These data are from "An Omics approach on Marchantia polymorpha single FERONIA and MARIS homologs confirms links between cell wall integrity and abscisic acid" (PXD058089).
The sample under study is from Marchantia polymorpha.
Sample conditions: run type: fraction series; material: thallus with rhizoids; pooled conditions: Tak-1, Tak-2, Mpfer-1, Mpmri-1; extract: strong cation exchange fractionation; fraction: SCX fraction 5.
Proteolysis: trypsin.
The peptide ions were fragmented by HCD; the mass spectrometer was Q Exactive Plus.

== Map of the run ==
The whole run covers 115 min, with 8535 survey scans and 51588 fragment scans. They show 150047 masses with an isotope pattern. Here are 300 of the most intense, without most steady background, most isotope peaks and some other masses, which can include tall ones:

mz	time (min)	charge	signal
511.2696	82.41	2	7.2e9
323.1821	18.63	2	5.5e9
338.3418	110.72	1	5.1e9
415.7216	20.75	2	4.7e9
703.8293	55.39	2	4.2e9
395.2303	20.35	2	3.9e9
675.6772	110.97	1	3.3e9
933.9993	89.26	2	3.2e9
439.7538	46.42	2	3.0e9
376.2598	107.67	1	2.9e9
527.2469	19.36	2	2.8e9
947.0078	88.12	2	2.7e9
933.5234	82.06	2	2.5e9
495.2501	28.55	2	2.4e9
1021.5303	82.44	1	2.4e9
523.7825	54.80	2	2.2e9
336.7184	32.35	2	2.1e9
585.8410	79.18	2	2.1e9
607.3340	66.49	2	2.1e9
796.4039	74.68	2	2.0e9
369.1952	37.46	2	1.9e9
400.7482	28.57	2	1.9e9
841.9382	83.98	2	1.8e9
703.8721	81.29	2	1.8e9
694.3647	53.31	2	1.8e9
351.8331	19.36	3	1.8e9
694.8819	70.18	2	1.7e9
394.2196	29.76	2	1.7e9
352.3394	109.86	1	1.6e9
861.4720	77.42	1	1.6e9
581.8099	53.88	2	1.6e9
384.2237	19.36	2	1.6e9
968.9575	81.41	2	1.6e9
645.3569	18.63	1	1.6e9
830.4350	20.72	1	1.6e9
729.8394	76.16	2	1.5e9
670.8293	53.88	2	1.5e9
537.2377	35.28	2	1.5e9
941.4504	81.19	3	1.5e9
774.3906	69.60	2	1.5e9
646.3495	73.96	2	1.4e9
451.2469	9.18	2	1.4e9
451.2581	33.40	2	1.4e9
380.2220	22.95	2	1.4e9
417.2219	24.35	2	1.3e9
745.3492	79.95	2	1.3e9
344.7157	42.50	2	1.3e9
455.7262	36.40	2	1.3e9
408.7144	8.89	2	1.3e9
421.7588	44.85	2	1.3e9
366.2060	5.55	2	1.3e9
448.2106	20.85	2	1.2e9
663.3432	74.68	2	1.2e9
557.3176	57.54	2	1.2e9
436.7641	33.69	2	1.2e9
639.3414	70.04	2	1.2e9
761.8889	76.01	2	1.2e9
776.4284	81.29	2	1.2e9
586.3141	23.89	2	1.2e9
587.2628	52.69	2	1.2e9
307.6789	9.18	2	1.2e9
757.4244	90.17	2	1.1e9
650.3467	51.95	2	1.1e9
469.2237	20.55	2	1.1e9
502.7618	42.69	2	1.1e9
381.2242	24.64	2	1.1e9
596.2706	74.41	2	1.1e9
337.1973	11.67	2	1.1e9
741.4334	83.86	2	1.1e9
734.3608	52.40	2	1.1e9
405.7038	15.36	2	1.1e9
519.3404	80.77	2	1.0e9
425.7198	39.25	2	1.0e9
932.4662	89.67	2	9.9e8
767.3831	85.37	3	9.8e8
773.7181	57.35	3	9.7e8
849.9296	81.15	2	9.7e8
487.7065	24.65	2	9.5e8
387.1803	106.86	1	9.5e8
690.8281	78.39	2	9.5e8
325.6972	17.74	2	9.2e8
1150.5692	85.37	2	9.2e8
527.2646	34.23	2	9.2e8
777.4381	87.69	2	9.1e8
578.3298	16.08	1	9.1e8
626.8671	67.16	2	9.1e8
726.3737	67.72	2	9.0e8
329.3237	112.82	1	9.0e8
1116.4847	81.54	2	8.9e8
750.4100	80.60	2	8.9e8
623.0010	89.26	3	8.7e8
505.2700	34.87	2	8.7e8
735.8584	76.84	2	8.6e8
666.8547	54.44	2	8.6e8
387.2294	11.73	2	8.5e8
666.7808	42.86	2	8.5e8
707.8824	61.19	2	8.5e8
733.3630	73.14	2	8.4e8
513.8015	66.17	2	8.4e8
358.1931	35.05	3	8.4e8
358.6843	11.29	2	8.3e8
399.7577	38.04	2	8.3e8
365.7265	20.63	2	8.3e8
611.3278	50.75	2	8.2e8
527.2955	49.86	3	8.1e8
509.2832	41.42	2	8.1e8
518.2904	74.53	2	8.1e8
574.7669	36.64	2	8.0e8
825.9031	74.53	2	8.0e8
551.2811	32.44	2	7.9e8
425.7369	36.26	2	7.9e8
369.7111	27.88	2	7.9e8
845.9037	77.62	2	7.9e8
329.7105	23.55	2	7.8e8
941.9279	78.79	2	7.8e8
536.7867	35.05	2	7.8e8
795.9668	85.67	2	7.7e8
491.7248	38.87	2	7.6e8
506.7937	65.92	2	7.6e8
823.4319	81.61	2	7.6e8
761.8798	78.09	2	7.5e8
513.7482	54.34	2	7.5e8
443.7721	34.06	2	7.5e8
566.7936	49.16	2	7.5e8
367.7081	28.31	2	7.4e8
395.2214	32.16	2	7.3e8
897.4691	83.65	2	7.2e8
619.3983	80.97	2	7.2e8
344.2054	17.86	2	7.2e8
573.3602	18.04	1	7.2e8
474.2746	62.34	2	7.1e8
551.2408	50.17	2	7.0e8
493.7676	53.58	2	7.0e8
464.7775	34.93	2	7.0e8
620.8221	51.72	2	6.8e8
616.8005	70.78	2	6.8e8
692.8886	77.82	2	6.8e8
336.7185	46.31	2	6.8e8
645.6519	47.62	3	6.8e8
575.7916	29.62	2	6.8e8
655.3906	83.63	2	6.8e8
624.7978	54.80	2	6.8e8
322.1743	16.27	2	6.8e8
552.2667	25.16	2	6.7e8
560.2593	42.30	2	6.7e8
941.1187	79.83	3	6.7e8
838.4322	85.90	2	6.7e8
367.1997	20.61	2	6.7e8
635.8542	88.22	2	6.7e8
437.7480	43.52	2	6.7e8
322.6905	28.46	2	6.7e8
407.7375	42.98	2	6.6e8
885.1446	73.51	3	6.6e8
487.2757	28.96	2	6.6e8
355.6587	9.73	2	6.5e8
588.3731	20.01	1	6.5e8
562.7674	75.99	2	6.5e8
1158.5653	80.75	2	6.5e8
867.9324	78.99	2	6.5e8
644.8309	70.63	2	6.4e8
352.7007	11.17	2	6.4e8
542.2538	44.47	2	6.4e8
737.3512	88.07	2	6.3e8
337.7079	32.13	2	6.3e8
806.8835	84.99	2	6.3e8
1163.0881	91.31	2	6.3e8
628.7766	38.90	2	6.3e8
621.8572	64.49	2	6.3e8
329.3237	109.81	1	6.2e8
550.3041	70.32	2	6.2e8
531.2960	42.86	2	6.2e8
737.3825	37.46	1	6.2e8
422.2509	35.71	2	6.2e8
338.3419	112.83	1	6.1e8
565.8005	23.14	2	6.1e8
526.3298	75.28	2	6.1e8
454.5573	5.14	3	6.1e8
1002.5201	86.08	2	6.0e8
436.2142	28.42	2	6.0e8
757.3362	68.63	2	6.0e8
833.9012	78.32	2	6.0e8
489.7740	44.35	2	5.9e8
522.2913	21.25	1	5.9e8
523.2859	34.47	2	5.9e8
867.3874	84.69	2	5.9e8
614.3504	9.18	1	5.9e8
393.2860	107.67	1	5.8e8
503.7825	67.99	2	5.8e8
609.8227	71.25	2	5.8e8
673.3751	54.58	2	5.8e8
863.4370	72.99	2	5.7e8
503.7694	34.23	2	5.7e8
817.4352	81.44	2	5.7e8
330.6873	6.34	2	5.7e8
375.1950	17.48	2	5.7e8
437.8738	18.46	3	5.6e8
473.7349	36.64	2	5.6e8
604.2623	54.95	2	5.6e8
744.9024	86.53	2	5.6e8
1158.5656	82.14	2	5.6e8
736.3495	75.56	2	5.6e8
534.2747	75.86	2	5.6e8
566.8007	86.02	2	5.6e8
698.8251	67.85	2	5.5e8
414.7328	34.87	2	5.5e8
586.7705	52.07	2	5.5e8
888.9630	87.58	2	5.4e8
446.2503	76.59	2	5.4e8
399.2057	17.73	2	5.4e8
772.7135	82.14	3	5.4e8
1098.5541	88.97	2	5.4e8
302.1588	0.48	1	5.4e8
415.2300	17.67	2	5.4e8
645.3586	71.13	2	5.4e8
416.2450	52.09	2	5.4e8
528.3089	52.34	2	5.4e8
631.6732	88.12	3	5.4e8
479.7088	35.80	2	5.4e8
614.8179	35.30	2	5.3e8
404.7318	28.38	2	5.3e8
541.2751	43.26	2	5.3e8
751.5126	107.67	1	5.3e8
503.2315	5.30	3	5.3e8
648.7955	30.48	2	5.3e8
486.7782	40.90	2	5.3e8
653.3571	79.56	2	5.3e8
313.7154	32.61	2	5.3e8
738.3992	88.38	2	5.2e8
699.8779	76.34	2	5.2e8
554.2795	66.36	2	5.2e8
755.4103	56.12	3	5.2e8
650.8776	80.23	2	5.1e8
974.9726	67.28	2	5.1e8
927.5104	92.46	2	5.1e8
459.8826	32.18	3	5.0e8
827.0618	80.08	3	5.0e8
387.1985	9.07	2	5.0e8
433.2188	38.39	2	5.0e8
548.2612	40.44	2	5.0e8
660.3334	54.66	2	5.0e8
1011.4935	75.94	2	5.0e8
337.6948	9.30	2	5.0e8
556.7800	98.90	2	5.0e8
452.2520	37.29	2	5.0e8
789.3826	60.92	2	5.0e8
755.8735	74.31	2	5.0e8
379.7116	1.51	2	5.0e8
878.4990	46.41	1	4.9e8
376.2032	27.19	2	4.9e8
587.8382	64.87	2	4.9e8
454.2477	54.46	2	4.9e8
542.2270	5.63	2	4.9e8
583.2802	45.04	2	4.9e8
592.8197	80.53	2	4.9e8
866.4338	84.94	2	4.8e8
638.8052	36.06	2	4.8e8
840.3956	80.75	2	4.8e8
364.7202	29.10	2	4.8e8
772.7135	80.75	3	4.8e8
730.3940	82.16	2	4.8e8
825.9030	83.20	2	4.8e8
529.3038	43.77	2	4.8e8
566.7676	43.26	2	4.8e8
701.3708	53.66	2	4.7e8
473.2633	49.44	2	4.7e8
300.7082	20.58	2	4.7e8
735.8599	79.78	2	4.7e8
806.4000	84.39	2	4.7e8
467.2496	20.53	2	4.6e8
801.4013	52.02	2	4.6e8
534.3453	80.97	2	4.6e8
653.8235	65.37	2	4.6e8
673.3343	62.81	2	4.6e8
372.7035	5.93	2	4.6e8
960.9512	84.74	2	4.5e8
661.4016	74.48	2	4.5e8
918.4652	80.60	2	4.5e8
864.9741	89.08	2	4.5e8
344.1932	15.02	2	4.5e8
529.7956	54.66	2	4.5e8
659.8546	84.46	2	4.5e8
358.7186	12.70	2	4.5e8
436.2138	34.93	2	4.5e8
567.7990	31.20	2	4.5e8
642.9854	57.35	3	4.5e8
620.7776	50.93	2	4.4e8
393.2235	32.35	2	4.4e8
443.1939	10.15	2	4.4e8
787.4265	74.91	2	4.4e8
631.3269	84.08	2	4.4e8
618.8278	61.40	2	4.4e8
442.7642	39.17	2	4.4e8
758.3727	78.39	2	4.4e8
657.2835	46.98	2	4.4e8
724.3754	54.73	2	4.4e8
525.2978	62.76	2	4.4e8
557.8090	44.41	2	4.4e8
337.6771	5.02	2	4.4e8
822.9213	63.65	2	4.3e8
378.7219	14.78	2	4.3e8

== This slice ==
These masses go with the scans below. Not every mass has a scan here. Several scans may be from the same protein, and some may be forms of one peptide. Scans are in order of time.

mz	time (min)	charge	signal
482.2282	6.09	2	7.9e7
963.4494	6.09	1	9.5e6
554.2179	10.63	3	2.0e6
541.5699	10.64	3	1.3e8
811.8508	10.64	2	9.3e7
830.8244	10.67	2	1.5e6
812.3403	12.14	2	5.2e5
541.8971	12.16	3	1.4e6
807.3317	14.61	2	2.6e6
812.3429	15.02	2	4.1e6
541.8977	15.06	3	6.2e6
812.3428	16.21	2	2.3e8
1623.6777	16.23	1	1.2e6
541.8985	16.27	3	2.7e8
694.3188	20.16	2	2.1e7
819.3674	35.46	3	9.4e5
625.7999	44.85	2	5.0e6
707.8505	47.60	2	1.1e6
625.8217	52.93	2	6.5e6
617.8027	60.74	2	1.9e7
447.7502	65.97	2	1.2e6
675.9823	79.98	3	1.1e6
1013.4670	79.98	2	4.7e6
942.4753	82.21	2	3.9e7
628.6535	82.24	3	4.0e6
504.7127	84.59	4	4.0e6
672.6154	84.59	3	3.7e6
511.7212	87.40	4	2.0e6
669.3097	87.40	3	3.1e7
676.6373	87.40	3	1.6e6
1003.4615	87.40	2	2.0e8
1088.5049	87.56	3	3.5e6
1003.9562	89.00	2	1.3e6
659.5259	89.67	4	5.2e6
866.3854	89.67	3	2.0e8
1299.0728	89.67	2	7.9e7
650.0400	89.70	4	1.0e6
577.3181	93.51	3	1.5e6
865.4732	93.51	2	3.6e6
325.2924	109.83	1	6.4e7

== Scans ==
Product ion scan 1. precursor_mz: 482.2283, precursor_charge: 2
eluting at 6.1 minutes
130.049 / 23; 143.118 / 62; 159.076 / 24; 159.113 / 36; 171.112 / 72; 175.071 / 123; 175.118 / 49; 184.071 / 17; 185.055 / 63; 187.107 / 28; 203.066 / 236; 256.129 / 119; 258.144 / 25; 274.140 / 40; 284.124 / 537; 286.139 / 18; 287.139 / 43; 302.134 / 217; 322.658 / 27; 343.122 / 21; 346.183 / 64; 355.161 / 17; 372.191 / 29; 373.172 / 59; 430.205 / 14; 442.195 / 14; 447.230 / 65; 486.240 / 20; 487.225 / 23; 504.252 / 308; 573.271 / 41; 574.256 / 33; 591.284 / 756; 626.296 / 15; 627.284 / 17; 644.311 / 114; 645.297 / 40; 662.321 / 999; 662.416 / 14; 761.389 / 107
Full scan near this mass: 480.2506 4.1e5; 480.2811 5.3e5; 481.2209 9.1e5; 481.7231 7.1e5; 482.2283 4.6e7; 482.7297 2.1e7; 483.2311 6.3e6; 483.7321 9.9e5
Plausible peptides:
#1 DSVASGTGNR, 0.99
Ions assigned:
ion	m/z
y1	175.118
y3	346.183
y4	447.230
y5	504.252
y6	591.284
y7	662.321
y8	761.389
b2	203.066
b3	302.134
b4	373.172
y4-NH3	430.205
y5-H2O	486.240
y5-NH3	487.225
y6-H2O	573.271
y6-NH3	574.256
y6-H2O++	287.139
y7-H2O	644.311
y7-NH3	645.297
y7-H2O++	322.658
y8-H2O++	372.191
b2-H2O	185.055
b3-H2O	284.124
b4-H2O	355.161
b5-H2O	442.195
a2	175.071
a3	274.140
int VA-CO	143.118
int AS	159.076
int SV-CO	159.113
int VA	171.112
int SV	187.107
int SVA	258.144

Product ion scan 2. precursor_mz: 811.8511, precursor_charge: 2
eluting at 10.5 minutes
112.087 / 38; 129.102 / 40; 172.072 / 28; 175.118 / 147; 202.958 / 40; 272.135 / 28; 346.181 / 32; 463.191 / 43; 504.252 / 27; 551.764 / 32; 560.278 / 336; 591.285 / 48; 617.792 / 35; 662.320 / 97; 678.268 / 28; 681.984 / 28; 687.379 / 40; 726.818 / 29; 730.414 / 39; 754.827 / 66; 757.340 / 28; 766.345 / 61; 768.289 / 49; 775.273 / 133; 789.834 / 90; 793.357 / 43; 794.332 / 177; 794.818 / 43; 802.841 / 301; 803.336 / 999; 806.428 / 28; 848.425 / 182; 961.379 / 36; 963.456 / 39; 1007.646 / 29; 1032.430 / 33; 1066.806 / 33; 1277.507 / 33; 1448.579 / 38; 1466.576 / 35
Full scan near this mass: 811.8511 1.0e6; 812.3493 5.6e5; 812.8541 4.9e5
Relative to scan 1, this peptide measures about 659.25 Da heavier. The peaks in common include that scan's y1, y3, y5, y6 and y7. Moved by the same mass: scan 1's b3 to 961.379 (b9 here), b4 to 1032.430 (b10 here).
Plausible peptides:
#1 NGGC(+57.02)DRDSVASGTGNR, 0.99
Ions assigned:
ion	m/z
y1	175.118
y3	346.181
y5	504.252
y6	591.285
y7	662.320
y9	848.425
y10	963.456
y11++	560.278
y12++	617.792
y15++	754.827
b2	172.072
b7	775.273
b9	961.379
b10	1032.430
b13	1277.507
b15	1448.579
y2-NH3	272.135
y11-NH3++	551.764
parent-H2O++	802.841
parent-NH3++	803.336
imm(R-NH3)	112.087

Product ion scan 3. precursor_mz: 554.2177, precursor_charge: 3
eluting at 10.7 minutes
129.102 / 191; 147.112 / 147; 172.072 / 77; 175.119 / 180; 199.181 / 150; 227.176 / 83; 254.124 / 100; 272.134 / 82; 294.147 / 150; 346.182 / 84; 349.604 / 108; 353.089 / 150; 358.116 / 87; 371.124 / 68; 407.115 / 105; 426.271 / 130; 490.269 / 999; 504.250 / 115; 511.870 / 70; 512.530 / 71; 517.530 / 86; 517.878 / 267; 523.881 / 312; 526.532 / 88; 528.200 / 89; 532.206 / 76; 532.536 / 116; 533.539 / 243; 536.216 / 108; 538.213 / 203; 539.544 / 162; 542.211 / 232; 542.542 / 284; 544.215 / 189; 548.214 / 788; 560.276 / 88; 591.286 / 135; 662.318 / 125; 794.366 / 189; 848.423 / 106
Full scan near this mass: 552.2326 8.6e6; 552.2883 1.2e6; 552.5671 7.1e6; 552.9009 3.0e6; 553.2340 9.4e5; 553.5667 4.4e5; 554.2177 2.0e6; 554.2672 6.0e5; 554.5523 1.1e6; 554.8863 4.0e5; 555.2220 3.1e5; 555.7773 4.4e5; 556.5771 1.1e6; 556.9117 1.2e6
Against scan 2, the neutral mass is about 37.94 Da heavier. Shared peaks include scan 2's b2, y1, y3, y5, y6, y7, y9 and y11++.
Plausible peptides:
#1 NGGC(+57.02)DRDSVASGTGNR plus a calcium ion in place of two protons (+37.947 Da), site not determined, 0.90
Ions assigned:
ion	m/z
y1	175.119
y3	346.182
y5	504.250
y6	591.286
y7	662.318
y9	848.423
y11++	560.276
b2	172.072
b6++	349.604
b7++	407.115
y2-NH3	272.134
parent-H2O+++	548.214

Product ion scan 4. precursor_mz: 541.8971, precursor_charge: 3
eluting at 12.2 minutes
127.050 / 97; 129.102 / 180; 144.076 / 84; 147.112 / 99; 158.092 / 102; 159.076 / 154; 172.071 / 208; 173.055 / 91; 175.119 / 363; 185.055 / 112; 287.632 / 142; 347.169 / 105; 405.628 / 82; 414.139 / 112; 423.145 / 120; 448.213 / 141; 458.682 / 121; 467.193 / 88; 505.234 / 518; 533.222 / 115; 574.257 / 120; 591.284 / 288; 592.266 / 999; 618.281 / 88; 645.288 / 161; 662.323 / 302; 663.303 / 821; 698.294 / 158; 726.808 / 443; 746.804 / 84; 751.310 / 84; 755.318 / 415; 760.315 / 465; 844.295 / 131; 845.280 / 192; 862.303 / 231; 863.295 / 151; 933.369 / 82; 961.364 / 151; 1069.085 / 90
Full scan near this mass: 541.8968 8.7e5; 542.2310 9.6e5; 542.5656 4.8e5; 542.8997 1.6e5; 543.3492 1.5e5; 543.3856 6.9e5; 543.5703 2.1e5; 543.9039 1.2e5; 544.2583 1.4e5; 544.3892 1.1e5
Relative to scan 2, this peptide measures about 0.98 Da heavier. Recurring here: that scan's b2 and y1. Shifted by that mass, divided by the ion's charge: that scan's y3 to 347.169, y5 to 505.234, y6 to 592.266, y7 to 663.303, y12++ to 618.281.
Plausible peptides:
#1 NGGC(+57.02)DRDSVASGTGN(+0.98)R, 0.98
Ions assigned:
ion	m/z
y1	175.119
y3	347.169
y4	448.213
y5	505.234
y6	592.266
y7	663.303
y12++	618.281
y13++	698.294
y14++	726.808
y15++	755.318
b2	172.071
b8	862.303
y1-NH3	158.092
y6-H2O	574.257
y6-H2O++	287.632
y7-H2O	645.288
y15-NH3++	746.804
b8-H2O	844.295
b8-NH3	845.280
b8-NH3++	423.145
a2	144.076
int AS	159.076
int GN(+0.98)	173.055

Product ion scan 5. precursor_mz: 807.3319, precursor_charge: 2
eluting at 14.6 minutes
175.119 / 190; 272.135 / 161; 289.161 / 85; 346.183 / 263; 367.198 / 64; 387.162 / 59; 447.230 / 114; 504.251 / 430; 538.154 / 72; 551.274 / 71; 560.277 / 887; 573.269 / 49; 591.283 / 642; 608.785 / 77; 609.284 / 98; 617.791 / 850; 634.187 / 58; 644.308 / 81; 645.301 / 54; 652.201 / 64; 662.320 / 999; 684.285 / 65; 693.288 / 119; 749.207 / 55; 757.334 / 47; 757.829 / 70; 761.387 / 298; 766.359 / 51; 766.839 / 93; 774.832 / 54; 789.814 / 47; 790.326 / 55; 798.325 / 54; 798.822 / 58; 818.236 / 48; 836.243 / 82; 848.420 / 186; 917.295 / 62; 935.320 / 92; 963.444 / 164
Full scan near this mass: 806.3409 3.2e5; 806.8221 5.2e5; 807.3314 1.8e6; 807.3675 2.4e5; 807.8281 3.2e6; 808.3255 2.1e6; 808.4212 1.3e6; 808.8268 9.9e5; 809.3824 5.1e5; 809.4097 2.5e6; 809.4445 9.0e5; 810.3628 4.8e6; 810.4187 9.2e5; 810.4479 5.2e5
Compared with scan 2, this peptide measures about 9.04 Da lighter. The peaks in common include that scan's y3, y5, y6, y7, y9, y10, y11++ and y12++.
Plausible peptides:
#1 NGGC(+47.98)DRDSVASGTGNR, 0.90
Ions assigned:
ion	m/z
y1	175.119
y2	289.161
y3	346.183
y4	447.230
y5	504.251
y6	591.283
y7	662.320
y8	761.387
y9	848.420
y10	963.444
y11++	560.277
y12++	617.791
y13++	693.288
y2-NH3	272.135
y6-H2O	573.269
y7-H2O	644.308
y11-H2O++	551.274
y12-H2O++	608.785
y13-H2O++	684.285
b6-NH3	634.187
b7-NH3	749.207
b8-NH3	836.243
b9-NH3	935.320
parent-H2O++	798.325
parent-NH3++	798.822
int DRD	387.162
int C(+47.98)DRD	538.154
y12-H2O++ M+1	609.284

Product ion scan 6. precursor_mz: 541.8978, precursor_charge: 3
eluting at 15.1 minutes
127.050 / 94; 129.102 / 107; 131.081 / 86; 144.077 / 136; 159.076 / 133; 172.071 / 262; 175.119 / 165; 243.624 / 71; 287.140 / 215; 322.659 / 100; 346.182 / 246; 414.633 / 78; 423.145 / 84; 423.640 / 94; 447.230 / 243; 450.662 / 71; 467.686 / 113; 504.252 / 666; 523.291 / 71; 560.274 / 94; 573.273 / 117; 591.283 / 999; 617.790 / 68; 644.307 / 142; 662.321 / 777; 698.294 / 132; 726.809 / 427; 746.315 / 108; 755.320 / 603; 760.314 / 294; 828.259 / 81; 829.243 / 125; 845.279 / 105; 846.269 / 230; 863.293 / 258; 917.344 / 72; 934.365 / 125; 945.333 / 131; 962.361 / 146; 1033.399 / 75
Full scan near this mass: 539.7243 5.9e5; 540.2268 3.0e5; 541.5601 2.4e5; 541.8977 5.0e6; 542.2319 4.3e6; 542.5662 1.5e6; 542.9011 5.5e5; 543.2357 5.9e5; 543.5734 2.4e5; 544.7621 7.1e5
Plausible peptides: no peptide assigned

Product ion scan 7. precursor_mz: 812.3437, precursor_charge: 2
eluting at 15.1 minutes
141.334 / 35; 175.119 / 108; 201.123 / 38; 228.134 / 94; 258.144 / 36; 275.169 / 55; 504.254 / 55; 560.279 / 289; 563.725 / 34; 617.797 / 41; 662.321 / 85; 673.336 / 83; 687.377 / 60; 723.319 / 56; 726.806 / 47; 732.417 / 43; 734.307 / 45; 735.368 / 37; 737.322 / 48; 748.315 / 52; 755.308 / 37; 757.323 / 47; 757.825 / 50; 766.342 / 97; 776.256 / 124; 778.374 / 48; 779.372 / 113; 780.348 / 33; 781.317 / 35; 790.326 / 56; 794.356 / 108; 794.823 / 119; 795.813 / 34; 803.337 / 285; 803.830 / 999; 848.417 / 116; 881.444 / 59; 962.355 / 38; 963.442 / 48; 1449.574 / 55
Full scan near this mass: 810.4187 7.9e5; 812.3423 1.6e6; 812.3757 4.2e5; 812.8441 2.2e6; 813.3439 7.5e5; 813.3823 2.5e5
Plausible peptides:
#1 N(+0.98)GGC(+57.02)DRDSVASGTGNR, 0.45
Ions assigned:
ion	m/z
y1	175.119
y5	504.254
y7	662.321
y9	848.417
y10	963.442
y11++	560.279
y12++	617.797
b7	776.256
b9	962.355
b15	1449.574
parent-H2O++	803.337
parent-NH3++	803.830
int SVA	258.144

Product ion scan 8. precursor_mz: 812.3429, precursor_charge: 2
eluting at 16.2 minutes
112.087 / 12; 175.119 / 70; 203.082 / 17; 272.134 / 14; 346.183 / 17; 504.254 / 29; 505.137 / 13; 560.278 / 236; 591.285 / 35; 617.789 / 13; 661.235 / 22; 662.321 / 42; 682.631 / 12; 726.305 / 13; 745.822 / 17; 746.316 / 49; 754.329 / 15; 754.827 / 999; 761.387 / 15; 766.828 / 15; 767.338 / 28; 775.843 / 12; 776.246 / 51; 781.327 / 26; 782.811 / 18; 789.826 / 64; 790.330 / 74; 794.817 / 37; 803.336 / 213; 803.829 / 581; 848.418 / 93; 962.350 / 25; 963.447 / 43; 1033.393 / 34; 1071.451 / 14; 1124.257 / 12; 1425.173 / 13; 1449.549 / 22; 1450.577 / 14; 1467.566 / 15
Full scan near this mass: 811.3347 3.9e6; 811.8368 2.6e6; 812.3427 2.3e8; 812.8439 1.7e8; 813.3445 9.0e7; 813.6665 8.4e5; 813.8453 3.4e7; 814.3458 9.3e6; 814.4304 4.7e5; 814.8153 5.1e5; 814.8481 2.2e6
Compared with scan 2, this peptide measures about 0.98 Da heavier. Recurring here: scan 2's y5, y6, y7, y9, y10, y11++, y12++ and y15++. Shifted by that mass: scan 2's b9 to 962.350, b10 to 1033.393, b15 to 1449.549.
Plausible peptides:
#1 N(+0.98)GGC(+57.02)DRDSVASGTGNR, 0.99
Ions assigned:
ion	m/z
y1	175.119
y3	346.183
y5	504.254
y6	591.285
y7	662.321
y8	761.387
y9	848.418
y10	963.447
y11++	560.278
y12++	617.789
y14++	726.305
y15++	754.827
b5	505.137
b6	661.235
b9	962.350
b10	1033.393
b15	1449.549
y2-NH3	272.134
y15-H2O++	745.822
y15-NH3++	746.316
parent-H2O++	803.336
parent-NH3++	803.829
imm(R-NH3)	112.087

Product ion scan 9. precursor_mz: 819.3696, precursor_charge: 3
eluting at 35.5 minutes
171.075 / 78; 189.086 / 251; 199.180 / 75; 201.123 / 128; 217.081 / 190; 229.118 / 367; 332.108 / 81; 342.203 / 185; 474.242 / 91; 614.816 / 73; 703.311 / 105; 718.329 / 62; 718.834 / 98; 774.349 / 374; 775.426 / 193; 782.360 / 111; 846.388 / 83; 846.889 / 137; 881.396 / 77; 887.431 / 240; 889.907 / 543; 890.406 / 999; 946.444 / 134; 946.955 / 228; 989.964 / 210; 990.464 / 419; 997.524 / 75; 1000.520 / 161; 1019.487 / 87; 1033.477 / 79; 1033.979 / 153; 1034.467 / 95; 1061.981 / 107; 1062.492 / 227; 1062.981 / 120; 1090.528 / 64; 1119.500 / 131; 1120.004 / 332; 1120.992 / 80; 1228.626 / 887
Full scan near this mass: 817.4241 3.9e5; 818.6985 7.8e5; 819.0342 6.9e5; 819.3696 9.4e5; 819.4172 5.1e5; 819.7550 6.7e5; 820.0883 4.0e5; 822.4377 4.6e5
Plausible peptides:
#1 SEDGSSISQQTETERPVSNSC(+57.02)R selected as M+2, 0.90
Ions assigned:
ion	m/z
y12++	718.329
y13++	782.360
y14++	846.388
y15++	889.907
y16++	946.444
y17++	989.964
y18++	1033.477
y19++	1061.981
y20++	1119.500
b2	217.081
b3	332.108
y15-NH3++	881.396
a2	189.086
y12++ M+1	718.834
y14++ M+1	846.889
y15++ M+1	890.406
y17++ M+1	990.464
y18++ M+1	1033.979
y20++ M+1	1120.004

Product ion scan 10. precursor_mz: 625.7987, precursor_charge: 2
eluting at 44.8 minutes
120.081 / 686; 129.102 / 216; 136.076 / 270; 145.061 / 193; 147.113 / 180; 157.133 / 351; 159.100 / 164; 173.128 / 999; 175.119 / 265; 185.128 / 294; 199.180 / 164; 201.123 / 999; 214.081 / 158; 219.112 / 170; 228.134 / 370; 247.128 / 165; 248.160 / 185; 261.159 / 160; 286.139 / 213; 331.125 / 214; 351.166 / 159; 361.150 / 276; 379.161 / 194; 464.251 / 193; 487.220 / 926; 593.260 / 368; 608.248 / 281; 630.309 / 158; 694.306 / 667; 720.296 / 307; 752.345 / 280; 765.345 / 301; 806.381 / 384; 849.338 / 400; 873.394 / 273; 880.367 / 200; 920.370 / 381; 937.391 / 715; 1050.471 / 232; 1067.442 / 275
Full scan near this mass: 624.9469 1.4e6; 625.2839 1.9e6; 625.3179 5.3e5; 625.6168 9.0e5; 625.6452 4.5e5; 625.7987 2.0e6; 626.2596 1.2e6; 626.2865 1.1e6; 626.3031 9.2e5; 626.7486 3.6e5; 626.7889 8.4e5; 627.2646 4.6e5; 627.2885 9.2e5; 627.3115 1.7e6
Plausible peptides:
#1 SLLGDAPSDM(+15.99)TK, 0.99
Ions assigned:
ion	m/z
y1	147.113
y2	248.160
y6	694.306
y7	765.345
y8	880.367
y9	937.391
y10	1050.471
b2	201.123
y1-H2O	129.102
y6-CH4SO	630.309
y9-CH4SO	873.394
y9-NH3	920.370
a2	173.128
int LGD	286.139

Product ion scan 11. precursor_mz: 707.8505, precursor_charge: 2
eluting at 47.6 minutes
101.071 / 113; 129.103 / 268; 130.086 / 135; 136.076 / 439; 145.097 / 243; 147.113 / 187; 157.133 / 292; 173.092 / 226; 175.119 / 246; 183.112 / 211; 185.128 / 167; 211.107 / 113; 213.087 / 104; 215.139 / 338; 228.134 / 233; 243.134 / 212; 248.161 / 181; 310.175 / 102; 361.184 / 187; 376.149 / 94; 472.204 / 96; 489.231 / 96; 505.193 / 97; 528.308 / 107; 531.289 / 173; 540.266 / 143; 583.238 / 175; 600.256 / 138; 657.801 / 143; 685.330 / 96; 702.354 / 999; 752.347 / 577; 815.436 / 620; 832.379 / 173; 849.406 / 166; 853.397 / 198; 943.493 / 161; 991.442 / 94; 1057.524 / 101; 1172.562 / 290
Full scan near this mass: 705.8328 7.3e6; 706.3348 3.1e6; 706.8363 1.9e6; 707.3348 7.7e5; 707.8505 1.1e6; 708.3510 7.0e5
Plausible peptides:
#1 LEDNQIGNGLGER, 0.99
Ions assigned:
ion	m/z
y1	175.119
y3	361.184
y5	531.289
y7	702.354
y8	815.436
y9	943.493
y11	1172.562
b2	243.134
b4	472.204
b5	600.256
y7-NH3	685.330
b5-NH3	583.238
a2	215.139
int GLG	228.134
imm(Q)	101.071

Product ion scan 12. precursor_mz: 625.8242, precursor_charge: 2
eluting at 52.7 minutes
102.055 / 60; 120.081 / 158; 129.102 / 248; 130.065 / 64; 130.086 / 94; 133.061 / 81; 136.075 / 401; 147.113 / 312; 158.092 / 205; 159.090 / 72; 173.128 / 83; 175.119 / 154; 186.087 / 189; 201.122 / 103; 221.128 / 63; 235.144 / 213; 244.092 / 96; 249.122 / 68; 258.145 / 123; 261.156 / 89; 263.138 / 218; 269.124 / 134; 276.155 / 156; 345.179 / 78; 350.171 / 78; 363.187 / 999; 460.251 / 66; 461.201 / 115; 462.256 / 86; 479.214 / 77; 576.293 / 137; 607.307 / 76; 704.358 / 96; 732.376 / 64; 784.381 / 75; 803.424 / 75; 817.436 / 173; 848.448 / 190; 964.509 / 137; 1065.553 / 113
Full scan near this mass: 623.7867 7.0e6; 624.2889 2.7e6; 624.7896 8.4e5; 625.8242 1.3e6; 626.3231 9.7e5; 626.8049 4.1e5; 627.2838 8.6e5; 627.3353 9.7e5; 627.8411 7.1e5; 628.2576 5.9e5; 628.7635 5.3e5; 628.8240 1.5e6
Plausible peptides:
#1 NATFIQSDLNK, 0.99
Ions assigned:
ion	m/z
y1	147.113
y2	261.156
y5	576.293
y6	704.358
y7	817.436
y8	964.509
y9	1065.553
b2	186.087
y1-H2O	129.102
y1-NH3	130.086
b3-H2O	269.124
a2	158.092
imm(F)	120.081

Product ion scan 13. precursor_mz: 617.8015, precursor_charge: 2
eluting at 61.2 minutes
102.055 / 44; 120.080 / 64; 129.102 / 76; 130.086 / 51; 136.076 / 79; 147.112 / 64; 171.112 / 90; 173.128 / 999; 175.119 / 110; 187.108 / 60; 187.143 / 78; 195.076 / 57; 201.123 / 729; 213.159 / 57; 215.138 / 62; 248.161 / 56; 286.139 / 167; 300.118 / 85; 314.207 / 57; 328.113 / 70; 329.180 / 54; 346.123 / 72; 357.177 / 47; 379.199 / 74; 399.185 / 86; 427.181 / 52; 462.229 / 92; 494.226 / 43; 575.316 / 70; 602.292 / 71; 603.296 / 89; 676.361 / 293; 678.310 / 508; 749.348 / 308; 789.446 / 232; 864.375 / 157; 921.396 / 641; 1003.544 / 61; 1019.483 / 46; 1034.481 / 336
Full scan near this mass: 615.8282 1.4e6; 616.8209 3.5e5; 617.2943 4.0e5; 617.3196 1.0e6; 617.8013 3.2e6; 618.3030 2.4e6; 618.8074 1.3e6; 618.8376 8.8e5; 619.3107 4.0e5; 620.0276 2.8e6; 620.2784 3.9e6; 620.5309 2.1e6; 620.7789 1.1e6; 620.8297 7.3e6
Compared with scan 10, this peptide measures about 15.99 Da lighter. Shared peaks include scan 10's b2, y1 and y2. Shifted by that mass: scan 10's y6 to 678.310, y7 to 749.348, y8 to 864.375, y9 to 921.396, y10 to 1034.481.
Plausible peptides:
#1 SLLGDAPSDMTK, 0.99
Ions assigned:
ion	m/z
y1	147.112
y2	248.161
y3	379.199
y4	494.226
y6	678.310
y7	749.348
y8	864.375
y9	921.396
y10	1034.481
b2	201.123
b3	314.207
y1-H2O	129.102
y1-NH3	130.086
a2	173.128
int LG	171.112
int LGD	286.139
int PSD	300.118
int LGDA	357.177

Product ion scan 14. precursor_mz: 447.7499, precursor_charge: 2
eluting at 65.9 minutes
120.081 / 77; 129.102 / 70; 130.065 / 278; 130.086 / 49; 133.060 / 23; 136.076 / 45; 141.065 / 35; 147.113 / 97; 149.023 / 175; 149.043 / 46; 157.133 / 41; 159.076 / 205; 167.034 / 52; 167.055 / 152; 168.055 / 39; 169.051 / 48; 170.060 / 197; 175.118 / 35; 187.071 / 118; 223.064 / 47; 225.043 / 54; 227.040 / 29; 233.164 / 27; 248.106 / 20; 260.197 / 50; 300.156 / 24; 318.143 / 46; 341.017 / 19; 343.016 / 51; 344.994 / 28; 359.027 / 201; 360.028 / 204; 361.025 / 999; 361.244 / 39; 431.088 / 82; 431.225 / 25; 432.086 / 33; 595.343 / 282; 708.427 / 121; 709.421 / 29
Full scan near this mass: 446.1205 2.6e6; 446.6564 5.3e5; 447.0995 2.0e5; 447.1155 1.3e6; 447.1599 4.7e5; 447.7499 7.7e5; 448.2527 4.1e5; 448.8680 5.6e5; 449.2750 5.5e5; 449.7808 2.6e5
Plausible peptides:
#1 DAIFSTLK, 0.98
Ions assigned:
ion	m/z
y1	147.113
y2	260.197
y3	361.244
y5	595.343
y6	708.427
b2	187.071
b3	300.156
y1-H2O	129.102
y1-NH3	130.086
a2	159.076
imm(F)	120.081

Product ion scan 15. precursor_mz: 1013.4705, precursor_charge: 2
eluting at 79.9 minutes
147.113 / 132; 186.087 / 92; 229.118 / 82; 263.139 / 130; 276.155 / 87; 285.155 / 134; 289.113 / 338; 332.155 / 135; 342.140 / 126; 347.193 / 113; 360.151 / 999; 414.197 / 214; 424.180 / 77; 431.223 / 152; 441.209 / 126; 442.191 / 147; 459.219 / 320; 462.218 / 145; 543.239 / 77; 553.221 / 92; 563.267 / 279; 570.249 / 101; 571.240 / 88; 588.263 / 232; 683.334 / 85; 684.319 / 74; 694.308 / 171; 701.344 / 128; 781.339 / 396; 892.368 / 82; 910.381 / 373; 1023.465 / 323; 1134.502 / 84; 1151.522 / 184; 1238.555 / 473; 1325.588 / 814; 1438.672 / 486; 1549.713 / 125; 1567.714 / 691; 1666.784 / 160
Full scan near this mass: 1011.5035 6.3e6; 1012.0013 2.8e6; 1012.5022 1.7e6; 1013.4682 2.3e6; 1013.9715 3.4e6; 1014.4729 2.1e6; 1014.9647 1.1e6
Plausible peptides:
#1 SSNAVELSSQIESMTDAEK, 0.99
Ions assigned:
ion	m/z
y1	147.113
y2	276.155
y3	347.193
y4	462.218
y5	563.267
y6	694.308
y7	781.339
y8	910.381
y9	1023.465
y10	1151.522
y11	1238.555
y12	1325.588
y13	1438.672
y14	1567.714
y15	1666.784
b3	289.113
b4	360.151
b5	459.219
b6	588.263
b7	701.344
y8-H2O	892.368
y10-NH3	1134.502
y14-H2O	1549.713
b4-H2O	342.140
b5-H2O	441.209
b5-NH3	442.191
b6-H2O	570.249
b6-NH3	571.240
b7-H2O	683.334
b7-NH3	684.319
a4	332.155
a5	431.223
int NA	186.087
int VE	229.118
int NAV	285.155
int NAVE	414.197

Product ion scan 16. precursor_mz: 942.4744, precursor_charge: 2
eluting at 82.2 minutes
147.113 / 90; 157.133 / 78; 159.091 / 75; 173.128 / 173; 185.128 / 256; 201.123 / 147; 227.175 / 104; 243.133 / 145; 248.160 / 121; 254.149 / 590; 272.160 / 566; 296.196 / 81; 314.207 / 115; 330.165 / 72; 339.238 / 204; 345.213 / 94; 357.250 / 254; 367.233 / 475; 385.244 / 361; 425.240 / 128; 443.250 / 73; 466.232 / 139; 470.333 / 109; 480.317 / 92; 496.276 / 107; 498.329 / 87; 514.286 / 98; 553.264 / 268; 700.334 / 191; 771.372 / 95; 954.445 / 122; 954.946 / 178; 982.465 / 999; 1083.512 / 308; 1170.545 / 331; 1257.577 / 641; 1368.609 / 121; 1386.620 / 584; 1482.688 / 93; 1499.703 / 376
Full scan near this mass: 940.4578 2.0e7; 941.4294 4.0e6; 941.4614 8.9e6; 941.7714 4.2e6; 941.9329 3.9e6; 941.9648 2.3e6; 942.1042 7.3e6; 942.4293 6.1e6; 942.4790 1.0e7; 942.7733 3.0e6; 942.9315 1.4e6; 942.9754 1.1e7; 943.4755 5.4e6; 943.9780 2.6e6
Plausible peptides:
#1 LASILESSTPNAFSSMTK, 0.99
Ions assigned:
ion	m/z
y1	147.113
y2	248.160
y4	466.232
y5	553.264
y6	700.334
y7	771.372
y9	982.465
y10	1083.512
y11	1170.545
y12	1257.577
y13	1386.620
y14	1499.703
b2	185.128
b3	272.160
b4	385.244
b5	498.329
y13-H2O	1368.609
y14-NH3	1482.688
b3-H2O	254.149
b4-H2O	367.233
b5-H2O	480.317
a2	157.133
a4	357.250
a5	470.333
int SI-CO	173.128
int SI	201.123
int IL	227.175
int LE	243.133
int SIL-H2O	296.196
int SIL	314.207
int LES	330.165
int SILE	443.250

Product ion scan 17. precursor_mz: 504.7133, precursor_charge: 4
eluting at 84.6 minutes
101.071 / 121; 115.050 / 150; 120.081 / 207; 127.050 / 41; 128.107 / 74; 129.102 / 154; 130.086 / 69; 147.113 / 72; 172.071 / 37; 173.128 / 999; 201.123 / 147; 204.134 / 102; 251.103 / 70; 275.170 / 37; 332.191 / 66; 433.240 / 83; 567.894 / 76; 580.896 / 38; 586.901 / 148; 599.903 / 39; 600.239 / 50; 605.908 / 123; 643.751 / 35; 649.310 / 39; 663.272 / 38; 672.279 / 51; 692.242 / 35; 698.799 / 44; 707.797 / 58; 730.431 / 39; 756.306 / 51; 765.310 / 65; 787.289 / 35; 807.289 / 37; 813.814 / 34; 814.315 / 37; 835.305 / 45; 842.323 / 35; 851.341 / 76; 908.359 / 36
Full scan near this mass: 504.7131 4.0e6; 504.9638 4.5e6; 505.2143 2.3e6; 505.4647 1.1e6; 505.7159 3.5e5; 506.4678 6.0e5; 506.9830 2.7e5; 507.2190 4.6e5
Plausible peptides:
#1 TVGGGDDAFNTFFSETGAGK and a calcium ion in place of two protons (+37.947 Da), position not fixed by the fragments, 0.90
Ions assigned:
ion	m/z
y1	147.113
y2	204.134
y3	275.170
y4	332.191
y5	433.240
y12++	672.279
y13++	707.797
y14++	765.310
y16++	851.341
y18++	908.359
b2	201.123
y1-H2O	129.102
y1-NH3	130.086
y12-H2O++	663.272
y13-H2O++	698.799
y14-H2O++	756.306
y15-H2O++	813.814
y15-NH3++	814.315
y16-H2O++	842.323
a2	173.128
int GG	115.050
int GGG	172.071
imm(F)	120.081

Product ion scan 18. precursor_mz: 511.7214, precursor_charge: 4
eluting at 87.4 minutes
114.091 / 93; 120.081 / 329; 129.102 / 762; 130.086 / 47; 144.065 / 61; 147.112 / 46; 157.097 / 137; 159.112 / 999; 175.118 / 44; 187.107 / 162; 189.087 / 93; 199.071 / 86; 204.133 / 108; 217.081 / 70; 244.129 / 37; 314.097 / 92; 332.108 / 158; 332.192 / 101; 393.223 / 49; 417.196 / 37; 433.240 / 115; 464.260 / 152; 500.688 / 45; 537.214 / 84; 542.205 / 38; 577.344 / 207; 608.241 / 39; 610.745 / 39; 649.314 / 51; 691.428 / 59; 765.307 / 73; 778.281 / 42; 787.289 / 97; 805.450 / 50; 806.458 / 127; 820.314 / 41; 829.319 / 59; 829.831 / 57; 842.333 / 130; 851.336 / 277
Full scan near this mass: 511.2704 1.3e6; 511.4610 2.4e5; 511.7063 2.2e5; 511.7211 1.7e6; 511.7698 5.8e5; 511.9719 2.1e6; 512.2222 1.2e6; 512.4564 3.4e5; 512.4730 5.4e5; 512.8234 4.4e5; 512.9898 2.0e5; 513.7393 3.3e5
Plausible peptides:
#1 SVGVGDDAFNTFFSETGAGK plus a calcium ion in place of two protons (+37.947 Da), site not determined, 0.40
Ions assigned:
ion	m/z
y1	147.112
y2	204.133
y4	332.192
y5	433.240
y7	649.314
y14++	765.307
y16++	851.336
b2	187.107
b3	244.129
y1-H2O	129.102
y1-NH3	130.086
y16-H2O++	842.333
a2	159.112
int VG	157.097
int SE-CO	189.087
int SE-H2O	199.071
int SE	217.081
imm(F)	120.081

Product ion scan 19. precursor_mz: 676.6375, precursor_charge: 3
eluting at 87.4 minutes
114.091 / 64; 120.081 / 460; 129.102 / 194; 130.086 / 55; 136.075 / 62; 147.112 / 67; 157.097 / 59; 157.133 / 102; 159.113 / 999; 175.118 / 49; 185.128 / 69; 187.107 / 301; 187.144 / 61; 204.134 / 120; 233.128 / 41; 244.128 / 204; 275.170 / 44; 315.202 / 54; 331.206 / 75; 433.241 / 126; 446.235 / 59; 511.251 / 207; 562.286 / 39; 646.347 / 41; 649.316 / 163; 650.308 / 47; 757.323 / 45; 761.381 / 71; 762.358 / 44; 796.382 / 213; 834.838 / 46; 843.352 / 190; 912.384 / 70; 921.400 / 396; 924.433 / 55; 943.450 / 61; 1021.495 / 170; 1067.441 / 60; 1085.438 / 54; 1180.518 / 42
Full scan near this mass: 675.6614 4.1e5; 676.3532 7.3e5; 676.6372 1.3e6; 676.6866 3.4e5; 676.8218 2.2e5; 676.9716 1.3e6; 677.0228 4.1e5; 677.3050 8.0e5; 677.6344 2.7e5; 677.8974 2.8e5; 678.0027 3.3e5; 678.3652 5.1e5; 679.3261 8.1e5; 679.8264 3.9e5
Plausible peptides:
#1 SVGVGDDAFNTFFSETGAGK with a sodium ion in place of a proton (+21.982 Da); the site is not settled, 0.90
Ions assigned:
ion	m/z
y1	147.112
y2	204.134
y3	275.170
y5	433.241
y6	562.286
y7	649.316
y8	796.382
y9	943.450
y14++	757.323
y16++	843.352
y18++	921.400
b2	187.107
b3	244.128
b11	1085.438
y1-H2O	129.102
y1-NH3	130.086
y16-NH3++	834.838
y18-H2O++	912.384
b11-H2O	1067.441
a2	159.113
int VG	157.097
imm(F)	120.081

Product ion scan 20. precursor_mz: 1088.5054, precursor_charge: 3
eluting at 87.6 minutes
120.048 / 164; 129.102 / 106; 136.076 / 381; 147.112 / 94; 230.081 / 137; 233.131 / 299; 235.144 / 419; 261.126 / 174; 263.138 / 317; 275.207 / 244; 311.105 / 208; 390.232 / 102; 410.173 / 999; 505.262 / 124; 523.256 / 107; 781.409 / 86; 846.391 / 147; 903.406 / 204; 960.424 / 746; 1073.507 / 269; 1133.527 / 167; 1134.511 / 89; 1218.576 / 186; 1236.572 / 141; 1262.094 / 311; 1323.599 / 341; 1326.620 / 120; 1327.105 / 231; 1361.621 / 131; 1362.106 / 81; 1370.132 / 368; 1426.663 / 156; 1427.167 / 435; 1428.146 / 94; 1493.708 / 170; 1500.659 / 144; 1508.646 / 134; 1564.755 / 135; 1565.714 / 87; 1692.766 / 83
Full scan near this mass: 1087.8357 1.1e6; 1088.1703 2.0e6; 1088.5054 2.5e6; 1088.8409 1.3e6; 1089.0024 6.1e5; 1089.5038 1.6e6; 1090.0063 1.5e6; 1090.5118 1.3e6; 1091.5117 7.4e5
Plausible peptides: no peptide assigned

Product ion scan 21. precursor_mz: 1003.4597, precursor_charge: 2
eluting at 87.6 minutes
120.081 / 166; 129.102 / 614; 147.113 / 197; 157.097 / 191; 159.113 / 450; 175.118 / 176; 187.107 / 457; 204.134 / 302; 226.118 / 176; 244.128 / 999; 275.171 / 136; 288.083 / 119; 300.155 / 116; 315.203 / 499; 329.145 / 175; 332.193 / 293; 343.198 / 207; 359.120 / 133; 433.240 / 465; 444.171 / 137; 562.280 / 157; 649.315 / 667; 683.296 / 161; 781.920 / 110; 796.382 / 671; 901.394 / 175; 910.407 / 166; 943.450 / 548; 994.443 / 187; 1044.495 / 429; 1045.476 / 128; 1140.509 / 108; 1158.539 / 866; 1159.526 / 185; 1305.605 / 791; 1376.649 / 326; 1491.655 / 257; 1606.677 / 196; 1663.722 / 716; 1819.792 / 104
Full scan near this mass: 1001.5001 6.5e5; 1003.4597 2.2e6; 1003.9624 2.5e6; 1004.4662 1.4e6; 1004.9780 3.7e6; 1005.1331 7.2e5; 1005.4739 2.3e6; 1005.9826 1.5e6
Relative to scan 19, the neutral mass is about 21.99 Da lighter. The peaks in common include that scan's y1, y2, y3, y5, y6, y7, y8 and y9. Moved by the same mass, divided by the ion's charge: that scan's y18++ to 910.407.
Plausible peptides:
#1 SVGVGDDAFNTFFSETGAGK, 0.99
Ions assigned:
ion	m/z
y1	147.113
y2	204.134
y3	275.171
y4	332.193
y5	433.240
y6	562.280
y7	649.315
y8	796.382
y9	943.450
y10	1044.495
y11	1158.539
y12	1305.605
y13	1376.649
y16	1663.722
y18	1819.792
y18++	910.407
b2	187.107
b3	244.128
b4	343.198
y1-H2O	129.102
y18-H2O++	901.394
b3-H2O	226.118
b8-H2O	683.296
a2	159.113
a4	315.203
parent-H2O++	994.443
int VG	157.097
int GDD	288.083
int GVGD	329.145
int GDDA	359.120
imm(F)	120.081

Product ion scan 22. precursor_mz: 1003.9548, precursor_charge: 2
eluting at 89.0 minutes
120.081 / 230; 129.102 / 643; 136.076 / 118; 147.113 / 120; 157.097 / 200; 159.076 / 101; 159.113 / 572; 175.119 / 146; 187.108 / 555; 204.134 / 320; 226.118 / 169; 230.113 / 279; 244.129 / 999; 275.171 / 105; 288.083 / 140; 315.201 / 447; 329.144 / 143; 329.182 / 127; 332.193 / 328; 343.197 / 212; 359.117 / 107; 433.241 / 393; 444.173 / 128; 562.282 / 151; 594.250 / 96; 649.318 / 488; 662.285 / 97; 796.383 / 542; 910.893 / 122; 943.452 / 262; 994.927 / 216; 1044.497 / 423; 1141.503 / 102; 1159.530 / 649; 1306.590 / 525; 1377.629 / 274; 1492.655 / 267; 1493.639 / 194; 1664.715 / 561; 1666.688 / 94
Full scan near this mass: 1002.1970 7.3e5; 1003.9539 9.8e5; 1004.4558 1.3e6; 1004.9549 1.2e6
Compared with scan 21, this peptide measures about 0.99 Da heavier. Recurring here: that scan's y3, y4, y5, y6, y7, y8, y9 and y10. Moved by the same mass, divided by the ion's charge: scan 21's y11 to 1159.530, y12 to 1306.590, y13 to 1377.629, y16 to 1664.715, y18++ to 910.893.
Plausible peptides:
#1 SVGVGDDAFN(+0.98)TFFSETGAGK, 0.99
Ions assigned:
ion	m/z
y1	147.113
y2	204.134
y3	275.171
y4	332.193
y5	433.241
y6	562.282
y7	649.318
y8	796.383
y9	943.452
y10	1044.497
y11	1159.530
y12	1306.590
y13	1377.629
y14	1492.655
y16	1664.715
y18++	910.893
b2	187.108
b3	244.129
b4	343.197
y1-H2O	129.102
y11-H2O	1141.503
b3-H2O	226.118
a2	159.113
a4	315.201
int VG	157.097
int TG	159.076
int TGA	230.113
int GDD	288.083
int GVGD	329.144
int GDDA	359.117
imm(F)	120.081

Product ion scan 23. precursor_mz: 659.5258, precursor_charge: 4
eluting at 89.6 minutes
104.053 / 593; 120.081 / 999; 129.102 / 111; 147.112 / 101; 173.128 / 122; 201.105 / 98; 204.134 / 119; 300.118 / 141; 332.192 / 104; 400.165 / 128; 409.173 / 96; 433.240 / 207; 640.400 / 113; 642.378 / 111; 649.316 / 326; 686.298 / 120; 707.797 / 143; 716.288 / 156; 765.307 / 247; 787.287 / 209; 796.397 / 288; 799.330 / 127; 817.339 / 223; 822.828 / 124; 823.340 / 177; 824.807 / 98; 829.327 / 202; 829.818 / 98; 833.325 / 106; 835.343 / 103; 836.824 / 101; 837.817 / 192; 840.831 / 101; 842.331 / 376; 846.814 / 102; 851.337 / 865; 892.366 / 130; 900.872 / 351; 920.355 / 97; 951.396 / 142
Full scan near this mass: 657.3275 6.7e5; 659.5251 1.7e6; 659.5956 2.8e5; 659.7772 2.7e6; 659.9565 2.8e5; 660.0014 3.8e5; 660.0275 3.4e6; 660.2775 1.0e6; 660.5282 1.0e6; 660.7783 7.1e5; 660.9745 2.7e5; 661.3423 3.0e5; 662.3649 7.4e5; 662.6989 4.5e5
Plausible peptides:
#1 MPSDTTTTVGDDAFNTFFSETGAGK with a calcium ion in place of two protons (+37.947 Da) (unlocalised), 0.40
Ions assigned:
ion	m/z
y1	147.112
y2	204.134
y4	332.192
y5	433.240
y7	649.316
y14++	765.307
y15++	822.828
y16++	851.337
y17++	900.872
y18++	951.396
b8	835.343
y1-H2O	129.102
y16-H2O++	842.331
y17-NH3++	892.366
b7-H2O	716.288
b8-H2O	817.339
a2	201.105
int PSD	300.118
imm(M)	104.053
imm(F)	120.081

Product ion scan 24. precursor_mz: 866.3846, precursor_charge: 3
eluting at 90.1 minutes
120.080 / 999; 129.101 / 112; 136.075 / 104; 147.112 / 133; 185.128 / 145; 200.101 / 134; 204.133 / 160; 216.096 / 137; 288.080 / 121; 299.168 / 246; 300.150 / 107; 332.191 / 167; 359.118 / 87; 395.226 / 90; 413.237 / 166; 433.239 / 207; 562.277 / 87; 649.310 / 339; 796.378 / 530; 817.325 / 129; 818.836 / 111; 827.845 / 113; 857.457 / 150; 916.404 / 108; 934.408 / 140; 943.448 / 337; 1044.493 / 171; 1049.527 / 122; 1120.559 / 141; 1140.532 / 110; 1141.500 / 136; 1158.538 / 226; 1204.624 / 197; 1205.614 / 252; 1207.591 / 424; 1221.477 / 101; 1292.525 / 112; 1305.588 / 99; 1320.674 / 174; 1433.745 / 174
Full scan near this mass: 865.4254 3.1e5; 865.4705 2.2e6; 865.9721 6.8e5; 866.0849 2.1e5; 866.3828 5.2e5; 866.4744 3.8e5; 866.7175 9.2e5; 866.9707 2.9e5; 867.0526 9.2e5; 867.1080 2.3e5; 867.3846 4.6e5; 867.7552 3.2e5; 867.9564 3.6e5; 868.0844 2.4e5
Plausible peptides:
#1 MPSDTTTTVGDDAFNTFFSETGAGK, 0.99
Ions assigned:
ion	m/z
y1	147.112
y2	204.133
y4	332.191
y5	433.239
y6	562.277
y7	649.310
y8	796.378
y9	943.448
y10	1044.493
y11	1158.538
y12	1305.588
y22++	1141.500
b9	934.408
b12	1221.477
b13	1292.525
y1-H2O	129.101
y11-H2O	1140.532
b8-H2O	817.325
b9-H2O	916.404
int NT	216.096
int GDD	288.080
int GDDA	359.118
imm(F)	120.080

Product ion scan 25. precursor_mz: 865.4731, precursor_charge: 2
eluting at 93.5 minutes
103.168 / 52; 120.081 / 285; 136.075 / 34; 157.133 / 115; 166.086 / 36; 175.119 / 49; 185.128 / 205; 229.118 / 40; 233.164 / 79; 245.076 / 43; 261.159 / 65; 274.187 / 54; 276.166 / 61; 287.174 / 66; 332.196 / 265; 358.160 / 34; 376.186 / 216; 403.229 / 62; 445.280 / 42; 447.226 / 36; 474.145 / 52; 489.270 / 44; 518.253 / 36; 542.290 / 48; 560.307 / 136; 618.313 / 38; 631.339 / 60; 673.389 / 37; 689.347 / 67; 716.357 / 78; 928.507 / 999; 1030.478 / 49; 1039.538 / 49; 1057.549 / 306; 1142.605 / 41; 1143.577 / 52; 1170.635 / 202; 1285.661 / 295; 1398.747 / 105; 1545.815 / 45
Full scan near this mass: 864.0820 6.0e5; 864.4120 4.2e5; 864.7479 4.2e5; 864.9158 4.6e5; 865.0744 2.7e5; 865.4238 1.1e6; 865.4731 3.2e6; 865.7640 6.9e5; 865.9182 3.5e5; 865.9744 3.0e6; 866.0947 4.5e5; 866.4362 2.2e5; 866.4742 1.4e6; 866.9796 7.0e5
Plausible peptides:
#1 AIFLDLEPTVIDEVR, 0.99
Ions assigned:
ion	m/z
y1	175.119
y2	274.187
y3	403.229
y4	518.253
y5	631.339
y8	928.507
y9	1057.549
y10	1170.635
y11	1285.661
y12	1398.747
y13	1545.815
b2	185.128
b3	332.196
b4	445.280
b5	560.307
b6	673.389
y9-H2O	1039.538
a2	157.133
int LD	229.118
int IF-CO	233.164
int DE	245.076
int IF	261.159
int DLE	358.160
int FLD	376.186
int IFLD	489.270
imm(F)	120.081

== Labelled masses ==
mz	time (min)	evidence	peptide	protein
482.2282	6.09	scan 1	DSVASGTGNR	Uncharacterized protein (A0A176VRI4)
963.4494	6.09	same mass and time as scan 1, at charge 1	DSVASGTGNR	Uncharacterized protein (A0A176VRI4)
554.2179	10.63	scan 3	NGGC(+57.02)DRDSVASGTGNR and a calcium ion in place of two protons (+37.947 Da), position not fixed by the fragments	Uncharacterized protein (A0A176VRI4)
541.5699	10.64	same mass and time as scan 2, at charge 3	NGGC(+57.02)DRDSVASGTGNR	Uncharacterized protein (A0A176VRI4)
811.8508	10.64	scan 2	NGGC(+57.02)DRDSVASGTGNR	Uncharacterized protein (A0A176VRI4)
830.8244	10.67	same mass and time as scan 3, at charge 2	NGGC(+57.02)DRDSVASGTGNR with a calcium ion in place of two protons (+37.947 Da); the site is not settled	Uncharacterized protein (A0A176VRI4)
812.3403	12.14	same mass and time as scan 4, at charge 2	NGGC(+57.02)DRDSVASGTGN(+0.98)R	Uncharacterized protein (A0A176VRI4)
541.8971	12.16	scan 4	NGGC(+57.02)DRDSVASGTGN(+0.98)R	Uncharacterized protein (A0A176VRI4)
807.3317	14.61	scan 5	NGGC(+47.98)DRDSVASGTGNR	Uncharacterized protein (A0A176VRI4)
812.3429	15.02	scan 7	N(+0.98)GGC(+57.02)DRDSVASGTGNR (only a guess)	Uncharacterized protein (A0A176VRI4), if the peptide is right
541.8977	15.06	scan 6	no label	-
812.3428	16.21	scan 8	N(+0.98)GGC(+57.02)DRDSVASGTGNR	Uncharacterized protein (A0A176VRI4)
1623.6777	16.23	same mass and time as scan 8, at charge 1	N(+0.98)GGC(+57.02)DRDSVASGTGNR	Uncharacterized protein (A0A176VRI4)
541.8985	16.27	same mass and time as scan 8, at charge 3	N(+0.98)GGC(+57.02)DRDSVASGTGNR	Uncharacterized protein (A0A176VRI4)
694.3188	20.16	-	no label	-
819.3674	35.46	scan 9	SEDGSSISQQTETERPVSNSC(+57.02)R selected as M+2	Uncharacterized protein (A0A176VII8)
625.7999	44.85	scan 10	SLLGDAPSDM(+15.99)TK	Uncharacterized protein (A0A176VRI4)
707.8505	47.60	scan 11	LEDNQIGNGLGER	Uncharacterized protein (A0A176VII8)
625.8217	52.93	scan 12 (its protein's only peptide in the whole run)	NATFIQSDLNK	TRAM domain-containing protein (A0A176WED6) (rests on one peptide)
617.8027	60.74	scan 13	SLLGDAPSDMTK	Uncharacterized protein (A0A176VRI4)
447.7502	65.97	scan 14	DAIFSTLK	Uncharacterized protein (A0A176VII8)
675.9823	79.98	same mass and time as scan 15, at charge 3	SSNAVELSSQIESMTDAEK	Uncharacterized protein (A0A176VRI4)
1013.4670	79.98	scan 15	SSNAVELSSQIESMTDAEK	Uncharacterized protein (A0A176VRI4)
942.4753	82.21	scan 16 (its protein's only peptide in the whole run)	LASILESSTPNAFSSMTK	Pyruvate kinase (A0AAF6BVN9) (rests on one peptide)
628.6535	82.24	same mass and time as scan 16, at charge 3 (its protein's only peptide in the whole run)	LASILESSTPNAFSSMTK	Pyruvate kinase (A0AAF6BVN9) (rests on one peptide)
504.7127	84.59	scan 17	TVGGGDDAFNTFFSETGAGK with a calcium ion in place of two protons (+37.947 Da) (unlocalised)	a variant or close relative of Tubulin alpha chain (A0AAF6B4W7)
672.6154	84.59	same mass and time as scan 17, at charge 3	TVGGGDDAFNTFFSETGAGK, carrying a calcium ion in place of two protons (+37.947 Da) at an undetermined site	a variant or close relative of Tubulin alpha chain (A0AAF6B4W7)
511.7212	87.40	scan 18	SVGVGDDAFNTFFSETGAGK with a calcium ion in place of two protons (+37.947 Da); the site is not settled (only a guess)	a variant or close relative of Tubulin alpha chain (A0AAF6B4W7), if the peptide is right
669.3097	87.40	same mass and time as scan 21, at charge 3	SVGVGDDAFNTFFSETGAGK	a variant or close relative of Tubulin alpha chain (A0AAF6B4W7)
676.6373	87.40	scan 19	SVGVGDDAFNTFFSETGAGK, carrying a sodium ion in place of a proton (+21.982 Da) at an undetermined site	a variant or close relative of Tubulin alpha chain (A0AAF6B4W7)
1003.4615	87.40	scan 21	SVGVGDDAFNTFFSETGAGK	a variant or close relative of Tubulin alpha chain (A0AAF6B4W7)
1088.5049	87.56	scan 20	no label	-
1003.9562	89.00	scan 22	SVGVGDDAFN(+0.98)TFFSETGAGK	a variant or close relative of Tubulin alpha chain (A0AAF6B4W7)
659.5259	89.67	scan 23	MPSDTTTTVGDDAFNTFFSETGAGK + a calcium ion in place of two protons (+37.947 Da) (site open) (only a guess)	Tubulin alpha chain (A0AAF6B4W7), if the peptide is right
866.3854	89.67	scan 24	MPSDTTTTVGDDAFNTFFSETGAGK	Tubulin alpha chain (A0AAF6B4W7)
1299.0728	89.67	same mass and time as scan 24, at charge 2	MPSDTTTTVGDDAFNTFFSETGAGK	Tubulin alpha chain (A0AAF6B4W7)
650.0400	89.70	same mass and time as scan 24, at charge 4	MPSDTTTTVGDDAFNTFFSETGAGK	Tubulin alpha chain (A0AAF6B4W7)
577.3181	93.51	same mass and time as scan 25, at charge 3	AIFLDLEPTVIDEVR	a variant or close relative of Tubulin alpha chain (A0AAF6B4W7)
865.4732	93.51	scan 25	AIFLDLEPTVIDEVR	a variant or close relative of Tubulin alpha chain (A0AAF6B4W7)
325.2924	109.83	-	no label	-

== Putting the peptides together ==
- Scans 1, 2, 3, 4, 5, 8, 10, 13 and 15: 4 peptides of Uncharacterized protein (AXG93_2193s1040, A0A176VRI4). These scans cover residues 78-93, 113-124 and 149-167 of its 322 residues. Scan 7 may belong here too.
- Scans 9, 11 and 14: 3 peptides of Uncharacterized protein (AXG93_3818s1290, A0A176VII8). These scans cover residues 346-353, 607-619 and 1651-1672 of its 2740 residues.
- Scans 17, 19, 21, 22, 24 and 25: 4 peptides of Tubulin alpha chain (Mp_4g00550, A0AAF6B4W7) or of its close relatives. Scans 18 and 23 may belong here too.